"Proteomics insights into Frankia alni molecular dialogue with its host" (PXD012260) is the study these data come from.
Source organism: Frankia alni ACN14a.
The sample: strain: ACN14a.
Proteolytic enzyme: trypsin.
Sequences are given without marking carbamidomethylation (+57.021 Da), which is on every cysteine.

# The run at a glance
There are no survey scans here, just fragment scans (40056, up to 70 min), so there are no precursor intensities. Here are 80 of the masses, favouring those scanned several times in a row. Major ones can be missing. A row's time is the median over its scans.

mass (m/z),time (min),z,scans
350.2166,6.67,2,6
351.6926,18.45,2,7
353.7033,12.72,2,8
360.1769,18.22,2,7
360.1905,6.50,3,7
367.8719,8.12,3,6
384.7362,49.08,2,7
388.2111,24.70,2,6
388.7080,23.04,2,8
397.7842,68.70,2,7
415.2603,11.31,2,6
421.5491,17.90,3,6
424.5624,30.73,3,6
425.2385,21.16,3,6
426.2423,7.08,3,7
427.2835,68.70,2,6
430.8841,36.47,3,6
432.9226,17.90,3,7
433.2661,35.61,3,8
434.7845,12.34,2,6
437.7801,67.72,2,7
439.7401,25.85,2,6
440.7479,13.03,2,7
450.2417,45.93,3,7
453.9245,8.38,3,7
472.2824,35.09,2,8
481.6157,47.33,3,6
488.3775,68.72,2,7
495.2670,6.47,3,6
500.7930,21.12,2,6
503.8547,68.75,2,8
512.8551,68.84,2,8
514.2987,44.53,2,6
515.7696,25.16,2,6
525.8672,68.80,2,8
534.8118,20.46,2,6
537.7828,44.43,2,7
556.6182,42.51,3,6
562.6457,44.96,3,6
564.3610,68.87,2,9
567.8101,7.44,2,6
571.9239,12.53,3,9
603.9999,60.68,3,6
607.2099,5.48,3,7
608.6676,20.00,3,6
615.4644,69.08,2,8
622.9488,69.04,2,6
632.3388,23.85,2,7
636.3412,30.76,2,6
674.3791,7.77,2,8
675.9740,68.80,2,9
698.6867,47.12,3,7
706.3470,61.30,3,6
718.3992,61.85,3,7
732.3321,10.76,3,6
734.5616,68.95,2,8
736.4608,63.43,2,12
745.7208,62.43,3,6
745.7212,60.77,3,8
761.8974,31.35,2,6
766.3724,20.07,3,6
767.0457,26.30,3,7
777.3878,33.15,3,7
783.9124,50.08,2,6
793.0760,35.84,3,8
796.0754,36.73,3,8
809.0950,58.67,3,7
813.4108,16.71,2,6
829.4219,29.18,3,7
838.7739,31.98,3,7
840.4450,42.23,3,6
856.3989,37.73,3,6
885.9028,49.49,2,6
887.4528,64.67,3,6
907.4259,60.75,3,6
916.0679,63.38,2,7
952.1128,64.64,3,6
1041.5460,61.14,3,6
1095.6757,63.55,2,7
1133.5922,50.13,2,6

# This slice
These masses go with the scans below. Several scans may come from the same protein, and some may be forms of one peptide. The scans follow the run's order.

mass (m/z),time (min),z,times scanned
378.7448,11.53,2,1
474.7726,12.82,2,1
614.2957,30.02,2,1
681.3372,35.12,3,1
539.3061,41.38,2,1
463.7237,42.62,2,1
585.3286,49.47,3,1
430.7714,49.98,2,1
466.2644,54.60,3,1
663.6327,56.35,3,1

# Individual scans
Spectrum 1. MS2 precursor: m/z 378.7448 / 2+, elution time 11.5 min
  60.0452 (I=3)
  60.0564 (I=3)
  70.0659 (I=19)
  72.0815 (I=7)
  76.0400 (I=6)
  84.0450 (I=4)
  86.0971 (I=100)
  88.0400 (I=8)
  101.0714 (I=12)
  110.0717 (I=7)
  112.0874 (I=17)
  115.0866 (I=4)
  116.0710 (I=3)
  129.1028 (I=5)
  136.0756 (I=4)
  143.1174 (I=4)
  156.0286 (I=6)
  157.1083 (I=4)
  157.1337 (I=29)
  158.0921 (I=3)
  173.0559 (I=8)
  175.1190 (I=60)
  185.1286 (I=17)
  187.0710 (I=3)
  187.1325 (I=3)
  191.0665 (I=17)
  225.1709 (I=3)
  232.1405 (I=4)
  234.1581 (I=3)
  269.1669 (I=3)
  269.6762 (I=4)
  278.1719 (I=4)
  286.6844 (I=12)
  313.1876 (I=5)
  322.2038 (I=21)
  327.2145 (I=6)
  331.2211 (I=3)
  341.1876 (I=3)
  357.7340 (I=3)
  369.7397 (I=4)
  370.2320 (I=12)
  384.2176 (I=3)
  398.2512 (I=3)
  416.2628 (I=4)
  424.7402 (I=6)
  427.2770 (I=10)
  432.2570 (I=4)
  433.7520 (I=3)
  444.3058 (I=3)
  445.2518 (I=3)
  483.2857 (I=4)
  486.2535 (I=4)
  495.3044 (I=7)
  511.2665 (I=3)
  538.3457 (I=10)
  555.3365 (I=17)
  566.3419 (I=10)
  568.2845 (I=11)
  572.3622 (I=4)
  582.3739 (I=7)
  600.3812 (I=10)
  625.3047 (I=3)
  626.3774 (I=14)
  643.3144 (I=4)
Top candidate: LARALGR
Estimated probability: 35%
Close rivals: LARLAGR, 25%; LAAAVRR, 10%
Protein: DUF1269 domain-containing protein (FRAAL0953, Q0RS46), if the peptide is right
Fragment annotation, assuming the first: immonium L/I = 86.0971 | immonium R-NH3 = 112.0874 | y1-H2O = 157.1083 | a2 = 157.1337 | y1-NH3 = 158.0921 | y1 = 175.1190 | b2 = 185.1286 | y2 = 232.1405 | y5-NH3^2+ = 278.1719 | y5^2+ = 286.6844 | y6^2+ = 322.2038 | precursor-H2O^2+ = 369.7397 | precursor-NH3^2+ = 370.2320 | y4-H2O = 398.2512 | y4 = 416.2628 | y5-NH3 = 555.3365 | y5 = 572.3622 | b6 = 582.3739 | y6-NH3 = 626.3774
Likely co-fragmented peptide: LGRPAADG/2 at m/z 378.70, with y1 = 76.0400 | y2 = 191.0665 | b3 = 327.2145 | b5 = 495.3044 | b6 = 566.3419 | y7 = 643.3144

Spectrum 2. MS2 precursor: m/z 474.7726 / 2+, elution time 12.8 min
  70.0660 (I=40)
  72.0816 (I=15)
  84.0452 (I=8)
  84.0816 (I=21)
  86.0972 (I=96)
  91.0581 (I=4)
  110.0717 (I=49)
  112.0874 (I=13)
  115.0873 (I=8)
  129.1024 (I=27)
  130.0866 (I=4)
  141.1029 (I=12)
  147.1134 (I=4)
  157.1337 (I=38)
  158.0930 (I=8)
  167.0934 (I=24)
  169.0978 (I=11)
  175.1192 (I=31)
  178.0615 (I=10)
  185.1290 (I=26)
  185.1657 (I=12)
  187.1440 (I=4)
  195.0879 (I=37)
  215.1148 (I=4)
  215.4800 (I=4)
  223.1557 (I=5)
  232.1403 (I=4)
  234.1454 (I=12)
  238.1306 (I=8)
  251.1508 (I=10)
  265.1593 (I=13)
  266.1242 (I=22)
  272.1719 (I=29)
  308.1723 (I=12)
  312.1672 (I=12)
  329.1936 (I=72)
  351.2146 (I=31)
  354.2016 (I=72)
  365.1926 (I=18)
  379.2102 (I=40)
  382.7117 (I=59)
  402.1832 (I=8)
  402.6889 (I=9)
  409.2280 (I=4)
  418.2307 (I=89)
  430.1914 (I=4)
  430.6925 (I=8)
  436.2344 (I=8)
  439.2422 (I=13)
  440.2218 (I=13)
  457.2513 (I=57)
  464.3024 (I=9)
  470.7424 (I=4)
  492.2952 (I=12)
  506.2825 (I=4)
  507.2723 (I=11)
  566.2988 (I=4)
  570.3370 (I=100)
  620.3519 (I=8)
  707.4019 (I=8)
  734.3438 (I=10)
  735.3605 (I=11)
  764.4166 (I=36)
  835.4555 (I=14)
Top candidate: IAGHLQPGR
Estimated probability: 99%
Protein: DUF1269 domain-containing protein (FRAAL0953, Q0RS46)
Fragment annotation: immonium P = 70.0660 | immonium Q-NH3 = 84.0452 | immonium L/I = 86.0972 | immonium H = 110.0717 | immonium R-NH3 = 112.0874 | a2 = 157.1337 | y1-NH3 = 158.0930 | GH-CO internal = 167.0934 | y1 = 175.1192 | b2 = 185.1290 | GH internal = 195.0879 | y2-NH3 = 215.1148 | HL-CO internal = 223.1557 | y2 = 232.1403 | HL internal = 251.1508 | AGH internal = 266.1242 | GHL internal = 308.1723 | y3-NH3 = 312.1672 | y3 = 329.1936 | a4 = 351.2146 | y6^2+ = 354.2016 | b4 = 379.2102 | y7^2+ = 382.7117 | y8^2+ = 418.2307 | GHLQ internal = 436.2344 | y4-H2O = 439.2422 | y4-NH3 = 440.2218 | y4 = 457.2513 | b5 = 492.2952 | y5 = 570.3370 | b6 = 620.3519 | y6 = 707.4019 | y7 = 764.4166 | y8 = 835.4555

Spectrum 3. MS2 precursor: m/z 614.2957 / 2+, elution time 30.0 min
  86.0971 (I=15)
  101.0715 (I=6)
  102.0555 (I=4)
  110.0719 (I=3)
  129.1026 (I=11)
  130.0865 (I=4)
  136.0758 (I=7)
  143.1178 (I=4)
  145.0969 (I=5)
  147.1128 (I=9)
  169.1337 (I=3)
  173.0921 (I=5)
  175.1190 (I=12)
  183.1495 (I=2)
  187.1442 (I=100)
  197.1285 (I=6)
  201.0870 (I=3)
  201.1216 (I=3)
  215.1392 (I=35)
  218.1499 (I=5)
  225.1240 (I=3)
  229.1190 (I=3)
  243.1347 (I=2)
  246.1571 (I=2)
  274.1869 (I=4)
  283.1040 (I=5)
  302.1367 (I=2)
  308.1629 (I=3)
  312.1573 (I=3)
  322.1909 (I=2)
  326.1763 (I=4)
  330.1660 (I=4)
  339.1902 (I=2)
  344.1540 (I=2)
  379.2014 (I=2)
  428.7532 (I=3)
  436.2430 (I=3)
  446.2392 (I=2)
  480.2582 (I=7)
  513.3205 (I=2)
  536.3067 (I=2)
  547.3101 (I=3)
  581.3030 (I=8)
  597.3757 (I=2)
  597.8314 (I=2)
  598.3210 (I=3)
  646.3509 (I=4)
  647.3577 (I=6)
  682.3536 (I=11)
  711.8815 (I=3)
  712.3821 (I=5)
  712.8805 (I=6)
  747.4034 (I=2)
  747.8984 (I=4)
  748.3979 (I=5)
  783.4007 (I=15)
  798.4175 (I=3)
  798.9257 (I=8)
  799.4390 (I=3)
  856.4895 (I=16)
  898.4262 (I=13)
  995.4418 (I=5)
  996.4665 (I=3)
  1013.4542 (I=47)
Top candidate: TLDDTTTGTFR
Estimated probability: 99%
Protein: Oxidoreductase (FRAAL4777, Q0RGG9)
Fragment annotation: immonium L/I = 86.0971 | y1 = 175.1190 | a2 = 187.1442 | b2-H2O = 197.1285 | LD-CO internal = 201.1216 | b2 = 215.1392 | LD internal = 229.1190 | b3-H2O = 312.1573 | y2 = 322.1909 | b3 = 330.1660 | y4 = 480.2582 | y5 = 581.3030 | y6 = 682.3536 | y7 = 783.4007 | y8 = 898.4262 | y9-H2O = 995.4418 | y9 = 1013.4542

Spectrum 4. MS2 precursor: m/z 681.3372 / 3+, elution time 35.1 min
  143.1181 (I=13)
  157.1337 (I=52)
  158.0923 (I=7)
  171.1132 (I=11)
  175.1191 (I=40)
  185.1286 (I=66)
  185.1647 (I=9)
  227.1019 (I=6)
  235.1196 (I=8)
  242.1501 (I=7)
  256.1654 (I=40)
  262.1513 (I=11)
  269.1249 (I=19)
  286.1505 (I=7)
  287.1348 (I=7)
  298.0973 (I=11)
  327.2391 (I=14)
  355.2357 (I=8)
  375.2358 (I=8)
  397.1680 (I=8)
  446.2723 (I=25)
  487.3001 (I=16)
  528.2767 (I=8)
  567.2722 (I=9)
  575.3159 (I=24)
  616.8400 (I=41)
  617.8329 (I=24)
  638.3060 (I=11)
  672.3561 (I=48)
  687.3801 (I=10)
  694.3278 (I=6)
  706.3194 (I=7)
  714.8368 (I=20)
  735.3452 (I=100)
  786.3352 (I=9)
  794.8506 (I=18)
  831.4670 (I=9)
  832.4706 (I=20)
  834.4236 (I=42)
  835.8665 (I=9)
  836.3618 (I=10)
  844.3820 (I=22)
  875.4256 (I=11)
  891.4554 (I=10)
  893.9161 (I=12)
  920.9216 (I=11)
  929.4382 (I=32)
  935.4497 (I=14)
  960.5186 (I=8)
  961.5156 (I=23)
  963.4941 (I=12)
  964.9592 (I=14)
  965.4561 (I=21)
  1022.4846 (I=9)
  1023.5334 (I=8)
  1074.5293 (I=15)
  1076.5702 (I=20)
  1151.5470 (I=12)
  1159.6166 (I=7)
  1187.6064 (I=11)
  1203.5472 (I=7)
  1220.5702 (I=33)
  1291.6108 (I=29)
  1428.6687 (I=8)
Top candidate: LAAVVCHAGNNTVCEALSR
Estimated probability: 99%
Protein: Glycosyl transferase (FRAAL1553, Q0RQG6)
Fragment annotation: AV-CO internal = 143.1181 | a2 = 157.1337 | y1-NH3 = 158.0923 | AV internal = 171.1132 | y1 = 175.1191 | b2 = 185.1286 | AAV internal = 242.1501 | b3 = 256.1654 | y2 = 262.1513 | CH internal = 298.0973 | a4 = 327.2391 | b4 = 355.2357 | y3 = 375.2358 | VCH internal = 397.1680 | y4 = 446.2723 | y5 = 575.3159 | y13-NH3^2+ = 706.3194 | y13^2+ = 714.8368 | y6 = 735.3452 | y14-NH3^2+ = 786.3352 | y14^2+ = 794.8506 | y15-NH3^2+ = 835.8665 | y15-NH3^2+ isotope = 836.3618 | y15^2+ = 844.3820 | y16^2+ = 893.9161 | y17-NH3^2+ = 920.9216 | y17^2+ = 929.4382 | y18^2+ = 964.9592 | y18^2+ isotope = 965.4561 | y11-NH3 = 1203.5472 | y11 = 1220.5702 | y12 = 1291.6108 | y13 = 1428.6687

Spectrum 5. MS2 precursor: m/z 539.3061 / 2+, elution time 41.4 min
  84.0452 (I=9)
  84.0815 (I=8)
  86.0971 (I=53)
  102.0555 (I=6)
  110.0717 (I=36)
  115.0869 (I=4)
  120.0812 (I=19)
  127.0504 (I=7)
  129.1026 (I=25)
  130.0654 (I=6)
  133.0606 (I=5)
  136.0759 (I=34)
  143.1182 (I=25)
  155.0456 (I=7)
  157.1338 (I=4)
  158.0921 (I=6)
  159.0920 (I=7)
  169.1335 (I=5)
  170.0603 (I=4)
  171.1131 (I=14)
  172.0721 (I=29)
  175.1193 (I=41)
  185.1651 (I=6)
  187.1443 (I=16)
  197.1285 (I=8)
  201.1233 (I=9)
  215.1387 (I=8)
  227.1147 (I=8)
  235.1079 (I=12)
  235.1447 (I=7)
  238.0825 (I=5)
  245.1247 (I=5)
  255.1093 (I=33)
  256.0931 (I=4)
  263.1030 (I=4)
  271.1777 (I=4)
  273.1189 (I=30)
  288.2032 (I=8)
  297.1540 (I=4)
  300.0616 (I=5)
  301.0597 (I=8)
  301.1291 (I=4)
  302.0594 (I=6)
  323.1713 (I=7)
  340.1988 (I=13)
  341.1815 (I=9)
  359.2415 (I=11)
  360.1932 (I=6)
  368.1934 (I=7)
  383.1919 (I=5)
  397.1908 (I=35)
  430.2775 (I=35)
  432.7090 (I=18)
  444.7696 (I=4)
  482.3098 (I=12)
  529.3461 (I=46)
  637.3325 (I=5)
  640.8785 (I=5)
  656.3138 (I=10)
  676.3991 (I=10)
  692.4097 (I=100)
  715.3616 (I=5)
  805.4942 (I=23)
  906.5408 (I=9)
Top candidate: GNTLYVAALR
Estimated probability: 99%
Protein: Oxidoreductase (FRAAL1359, Q0RR04)
Fragment annotation: immonium L/I = 86.0971 | immonium Y = 136.0759 | VA-CO internal = 143.1182 | b2-NH3 = 155.0456 | y1-NH3 = 158.0921 | VA internal = 171.1131 | b2 = 172.0721 | y1 = 175.1193 | TL-CO internal = 187.1443 | TL-H2O internal = 197.1285 | TL internal = 215.1387 | a3 = 245.1247 | b3-H2O = 255.1093 | b3-NH3 = 256.0931 | y2-NH3 = 271.1777 | b3 = 273.1189 | y2 = 288.2032 | y3 = 359.2415 | b4-H2O = 368.1934 | y4 = 430.2775 | y8-H2O^2+ = 444.7696 | y5 = 529.3461 | y6 = 692.4097 | y7 = 805.4942 | y8 = 906.5408

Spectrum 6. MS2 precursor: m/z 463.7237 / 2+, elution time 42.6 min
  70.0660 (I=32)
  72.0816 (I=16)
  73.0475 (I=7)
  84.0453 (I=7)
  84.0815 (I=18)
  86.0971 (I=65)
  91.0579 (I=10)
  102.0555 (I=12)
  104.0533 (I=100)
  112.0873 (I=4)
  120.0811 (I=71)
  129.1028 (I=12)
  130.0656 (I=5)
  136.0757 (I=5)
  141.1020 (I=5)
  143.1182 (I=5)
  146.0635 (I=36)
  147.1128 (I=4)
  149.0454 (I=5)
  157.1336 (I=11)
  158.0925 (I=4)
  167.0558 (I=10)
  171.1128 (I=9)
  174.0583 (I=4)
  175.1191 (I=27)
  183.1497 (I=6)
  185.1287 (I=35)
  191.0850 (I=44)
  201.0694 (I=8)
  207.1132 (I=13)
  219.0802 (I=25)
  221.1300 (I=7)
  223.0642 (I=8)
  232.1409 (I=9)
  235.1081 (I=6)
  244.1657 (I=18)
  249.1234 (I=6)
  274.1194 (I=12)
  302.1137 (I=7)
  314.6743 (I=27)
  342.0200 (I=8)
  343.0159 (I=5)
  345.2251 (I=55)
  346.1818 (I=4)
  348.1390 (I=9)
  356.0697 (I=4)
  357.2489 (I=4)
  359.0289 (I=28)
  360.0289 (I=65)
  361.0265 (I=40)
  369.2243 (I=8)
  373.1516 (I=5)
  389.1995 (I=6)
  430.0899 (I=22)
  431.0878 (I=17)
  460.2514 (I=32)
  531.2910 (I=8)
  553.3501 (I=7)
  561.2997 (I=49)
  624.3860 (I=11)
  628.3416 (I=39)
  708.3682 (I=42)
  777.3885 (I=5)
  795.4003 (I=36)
Top candidate: MSFTDLGR
Estimated probability: 99%
Protein: AsnC-family transcriptional regulator (Partial) (FRAAL3761, Q0RJA8)
Fragment annotation: immonium L/I = 86.0971 | immonium M = 104.0533 | immonium R-NH3 = 112.0873 | immonium F = 120.0811 | LG-CO internal = 143.1182 | y1-NH3 = 158.0925 | LG internal = 171.1128 | y1 = 175.1191 | a2 = 191.0850 | b2-H2O = 201.0694 | SF-CO internal = 207.1132 | b2 = 219.0802 | FT-CO internal = 221.1300 | y2 = 232.1409 | SF internal = 235.1081 | FT internal = 249.1234 | y3 = 345.2251 | b3-H2O = 348.1390 | y7-H2O^2+ = 389.1995 | y4 = 460.2514 | y5 = 561.2997 | y6 = 708.3682 | y7-H2O = 777.3885 | y7 = 795.4003

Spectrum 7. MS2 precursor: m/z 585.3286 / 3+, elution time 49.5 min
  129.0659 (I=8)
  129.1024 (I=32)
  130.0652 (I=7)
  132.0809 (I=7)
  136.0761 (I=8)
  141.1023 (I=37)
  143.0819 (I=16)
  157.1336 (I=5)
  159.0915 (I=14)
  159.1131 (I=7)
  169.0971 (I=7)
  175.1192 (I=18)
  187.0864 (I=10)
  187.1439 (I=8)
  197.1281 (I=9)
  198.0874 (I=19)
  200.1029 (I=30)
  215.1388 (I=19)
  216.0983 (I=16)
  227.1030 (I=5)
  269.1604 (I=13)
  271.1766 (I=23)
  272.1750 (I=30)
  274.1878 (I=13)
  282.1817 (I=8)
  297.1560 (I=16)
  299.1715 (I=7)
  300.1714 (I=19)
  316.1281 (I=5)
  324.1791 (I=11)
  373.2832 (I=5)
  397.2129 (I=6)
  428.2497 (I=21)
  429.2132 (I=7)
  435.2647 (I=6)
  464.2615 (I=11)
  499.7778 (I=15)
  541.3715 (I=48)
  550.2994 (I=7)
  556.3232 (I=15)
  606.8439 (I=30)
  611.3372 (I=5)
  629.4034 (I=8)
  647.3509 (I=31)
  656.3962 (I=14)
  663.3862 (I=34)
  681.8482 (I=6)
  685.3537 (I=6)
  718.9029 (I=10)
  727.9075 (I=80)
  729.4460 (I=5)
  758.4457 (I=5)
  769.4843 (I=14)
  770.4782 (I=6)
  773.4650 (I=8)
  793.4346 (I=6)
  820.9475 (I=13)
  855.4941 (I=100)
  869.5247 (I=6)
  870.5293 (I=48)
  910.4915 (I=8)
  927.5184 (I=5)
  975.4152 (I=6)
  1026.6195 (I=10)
Top candidate: LWELTLAGASVQGRPR
Estimated probability: 99%
Protein: Oxidoreductase (FRAAL1359, Q0RR04)
Fragment annotation: immonium W = 159.0915 | y1 = 175.1192 | GAS-H2O internal = 198.0874 | GAS internal = 216.0983 | y2 = 272.1750 | b2 = 300.1714 | b3 = 429.2132 | y9^2+ = 464.2615 | y10^2+ = 499.7778 | y11^2+ = 556.3232 | y12^2+ = 606.8439 | y13^2+ = 663.3862 | y14-H2O^2+ = 718.9029 | y14^2+ = 727.9075 | y15^2+ = 820.9475 | y9-NH3 = 910.4915 | y9 = 927.5184
Likely co-fragmented peptide: AAGVTLDPALLK/2 at m/z 584.85, with b2 = 143.0819 | b3 = 200.1029 | b4 = 299.1715 | y3 = 373.2832 | y5 = 541.3715 | y6 = 656.3962 | y7 = 769.4843 | y8 = 870.5293 | y10 = 1026.6195

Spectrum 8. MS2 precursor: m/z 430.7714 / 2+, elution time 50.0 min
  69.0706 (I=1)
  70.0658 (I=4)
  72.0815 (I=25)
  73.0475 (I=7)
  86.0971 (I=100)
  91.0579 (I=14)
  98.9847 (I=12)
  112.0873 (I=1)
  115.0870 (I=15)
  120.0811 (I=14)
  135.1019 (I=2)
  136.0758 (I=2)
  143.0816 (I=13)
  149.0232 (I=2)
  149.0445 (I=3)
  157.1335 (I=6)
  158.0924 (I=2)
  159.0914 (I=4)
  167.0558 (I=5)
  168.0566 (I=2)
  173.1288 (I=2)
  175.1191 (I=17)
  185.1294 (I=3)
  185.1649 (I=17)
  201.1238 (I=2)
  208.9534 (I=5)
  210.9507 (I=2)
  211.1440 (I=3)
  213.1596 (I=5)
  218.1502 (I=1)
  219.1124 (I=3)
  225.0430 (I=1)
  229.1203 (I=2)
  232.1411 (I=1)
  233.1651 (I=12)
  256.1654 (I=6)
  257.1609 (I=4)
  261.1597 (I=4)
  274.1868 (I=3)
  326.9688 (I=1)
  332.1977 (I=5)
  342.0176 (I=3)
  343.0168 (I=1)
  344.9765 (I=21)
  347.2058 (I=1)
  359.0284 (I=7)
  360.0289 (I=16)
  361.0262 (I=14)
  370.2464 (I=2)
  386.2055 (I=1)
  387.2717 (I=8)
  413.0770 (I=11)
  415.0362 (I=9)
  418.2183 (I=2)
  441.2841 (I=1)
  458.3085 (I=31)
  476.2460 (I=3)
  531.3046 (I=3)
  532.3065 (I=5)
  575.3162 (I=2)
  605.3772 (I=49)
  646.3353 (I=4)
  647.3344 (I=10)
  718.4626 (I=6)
Top candidate: AAIFALVR
Estimated probability: 99%
Protein: DUF1269 domain-containing protein (FRAAL0953, Q0RS46)
Fragment annotation: immonium V = 72.0815 | immonium L/I = 86.0971 | immonium R-NH3 = 112.0873 | a2 = 115.0870 | immonium F = 120.0811 | b2 = 143.0816 | AI-CO internal = 157.1335 | y1-NH3 = 158.0924 | y1 = 175.1191 | AI internal = 185.1294 | LV-CO internal = 185.1649 | LV internal = 213.1596 | FA internal = 219.1124 | IF-CO internal = 233.1651 | b3 = 256.1654 | y2-NH3 = 257.1609 | IF internal = 261.1597 | y2 = 274.1868 | AIF internal = 332.1977 | y3-NH3 = 370.2464 | y3 = 387.2717 | y4-NH3 = 441.2841 | y4 = 458.3085 | y5 = 605.3772 | y6 = 718.4626

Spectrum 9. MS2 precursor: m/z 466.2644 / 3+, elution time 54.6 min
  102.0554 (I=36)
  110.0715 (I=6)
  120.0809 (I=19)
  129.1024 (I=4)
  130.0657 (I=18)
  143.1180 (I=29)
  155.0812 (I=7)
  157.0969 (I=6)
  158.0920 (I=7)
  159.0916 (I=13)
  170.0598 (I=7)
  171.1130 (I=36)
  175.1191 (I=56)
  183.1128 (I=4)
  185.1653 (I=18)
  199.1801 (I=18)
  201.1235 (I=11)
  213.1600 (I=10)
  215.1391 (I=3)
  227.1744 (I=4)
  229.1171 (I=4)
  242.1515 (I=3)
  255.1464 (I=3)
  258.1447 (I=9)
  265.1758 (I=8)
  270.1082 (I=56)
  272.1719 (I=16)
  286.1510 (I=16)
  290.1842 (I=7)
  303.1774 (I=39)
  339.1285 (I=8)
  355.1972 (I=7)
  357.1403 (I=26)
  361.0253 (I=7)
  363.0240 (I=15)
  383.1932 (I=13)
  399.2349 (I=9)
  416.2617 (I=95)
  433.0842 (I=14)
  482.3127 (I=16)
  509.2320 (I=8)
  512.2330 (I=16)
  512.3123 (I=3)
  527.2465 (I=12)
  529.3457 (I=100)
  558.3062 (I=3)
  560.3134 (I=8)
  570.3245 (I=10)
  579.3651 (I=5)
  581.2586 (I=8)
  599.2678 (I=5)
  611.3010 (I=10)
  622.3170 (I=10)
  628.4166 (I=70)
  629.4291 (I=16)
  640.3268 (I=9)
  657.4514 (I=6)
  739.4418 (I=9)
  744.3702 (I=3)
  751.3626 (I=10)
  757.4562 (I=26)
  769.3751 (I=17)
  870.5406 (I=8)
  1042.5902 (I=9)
Top candidate: VASPGDLEVLLQR
Estimated probability: 99%
Protein: AsnC-family transcriptional regulator (Partial) (FRAAL3761, Q0RJA8)
Fragment annotation: immonium E = 102.0554 | a2 = 143.1180 | PG internal = 155.0812 | y1-NH3 = 158.0920 | b2 = 171.1130 | y1 = 175.1191 | VL-CO internal = 185.1653 | LL-CO internal = 199.1801 | DL-CO internal = 201.1235 | VL internal = 213.1600 | LL internal = 227.1744 | DL internal = 229.1171 | LQ internal = 242.1515 | b3 = 258.1447 | y4^2+ = 265.1758 | PGD internal = 270.1082 | y2-NH3 = 286.1510 | y2 = 303.1774 | b4 = 355.1972 | SPGD internal = 357.1403 | PGDL internal = 383.1932 | y3-NH3 = 399.2349 | y3 = 416.2617 | b6-H2O = 509.2320 | PGDLE internal = 512.2330 | b6 = 527.2465 | y4 = 529.3457 | y10^2+ = 570.3245 | PGDLEV internal = 611.3010 | b7-H2O = 622.3170 | y5 = 628.4166 | b7 = 640.3268 | y6-H2O = 739.4418 | b8-H2O = 751.3626 | y6 = 757.4562 | b8 = 769.3751 | y7 = 870.5406 | y9 = 1042.5902

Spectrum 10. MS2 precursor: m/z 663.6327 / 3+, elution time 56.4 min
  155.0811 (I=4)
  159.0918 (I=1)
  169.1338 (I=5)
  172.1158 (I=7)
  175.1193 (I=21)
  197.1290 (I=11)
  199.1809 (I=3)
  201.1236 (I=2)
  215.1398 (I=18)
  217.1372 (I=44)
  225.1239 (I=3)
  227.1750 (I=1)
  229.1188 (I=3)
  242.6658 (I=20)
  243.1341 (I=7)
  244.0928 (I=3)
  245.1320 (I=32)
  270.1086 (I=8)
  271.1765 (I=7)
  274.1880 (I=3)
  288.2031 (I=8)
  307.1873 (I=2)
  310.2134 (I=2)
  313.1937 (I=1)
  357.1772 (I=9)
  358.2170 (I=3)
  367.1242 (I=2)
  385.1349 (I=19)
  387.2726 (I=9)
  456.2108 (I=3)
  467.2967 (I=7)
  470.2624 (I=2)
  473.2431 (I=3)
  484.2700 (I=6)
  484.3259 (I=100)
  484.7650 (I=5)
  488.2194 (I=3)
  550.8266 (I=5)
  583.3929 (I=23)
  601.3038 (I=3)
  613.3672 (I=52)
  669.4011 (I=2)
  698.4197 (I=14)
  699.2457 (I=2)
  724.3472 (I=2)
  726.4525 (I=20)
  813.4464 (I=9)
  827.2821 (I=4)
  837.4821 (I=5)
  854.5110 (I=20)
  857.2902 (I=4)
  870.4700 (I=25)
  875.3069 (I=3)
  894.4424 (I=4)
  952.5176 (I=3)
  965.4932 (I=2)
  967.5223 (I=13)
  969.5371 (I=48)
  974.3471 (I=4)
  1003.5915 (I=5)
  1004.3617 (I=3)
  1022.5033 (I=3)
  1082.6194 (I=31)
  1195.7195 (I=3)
Top candidate: unknown

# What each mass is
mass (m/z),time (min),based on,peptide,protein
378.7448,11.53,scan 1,LARALGR (only a guess),"DUF1269 domain-containing protein (Q0RS46), if the peptide is right"
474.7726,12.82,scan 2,IAGHLQPGR,DUF1269 domain-containing protein (Q0RS46)
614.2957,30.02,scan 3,TLDDTTTGTFR,Oxidoreductase (Q0RGG9)
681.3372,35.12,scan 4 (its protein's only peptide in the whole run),LAAVVCHAGNNTVCEALSR,Glycosyl transferase (Q0RQG6) (rests on one peptide)
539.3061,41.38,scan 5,GNTLYVAALR,Oxidoreductase (Q0RR04)
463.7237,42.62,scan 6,MSFTDLGR,AsnC-family transcriptional regulator (Partial) (Q0RJA8)
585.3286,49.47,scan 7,LWELTLAGASVQGRPR,Oxidoreductase (Q0RR04)
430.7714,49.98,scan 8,AAIFALVR,DUF1269 domain-containing protein (Q0RS46)
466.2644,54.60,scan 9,VASPGDLEVLLQR,AsnC-family transcriptional regulator (Partial) (Q0RJA8)
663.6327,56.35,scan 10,unlabelled,-

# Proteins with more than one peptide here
- Scans 2 and 8: 2 peptides of DUF1269 domain-containing protein (FRAAL0953, Q0RS46). These scans cover residues 108-124 of its 166 residues. Scan 1 may belong here too.
- Scans 5 and 7: 2 peptides of Oxidoreductase (FRAAL1359, Q0RR04). These scans cover residues 243-252 and 256-271 of its 316 residues.
- Scans 6 and 9: 2 peptides of AsnC-family transcriptional regulator (Partial) (FRAAL3761, Q0RJA8). These scans cover residues 19-26 and 109-121 of its 147 residues.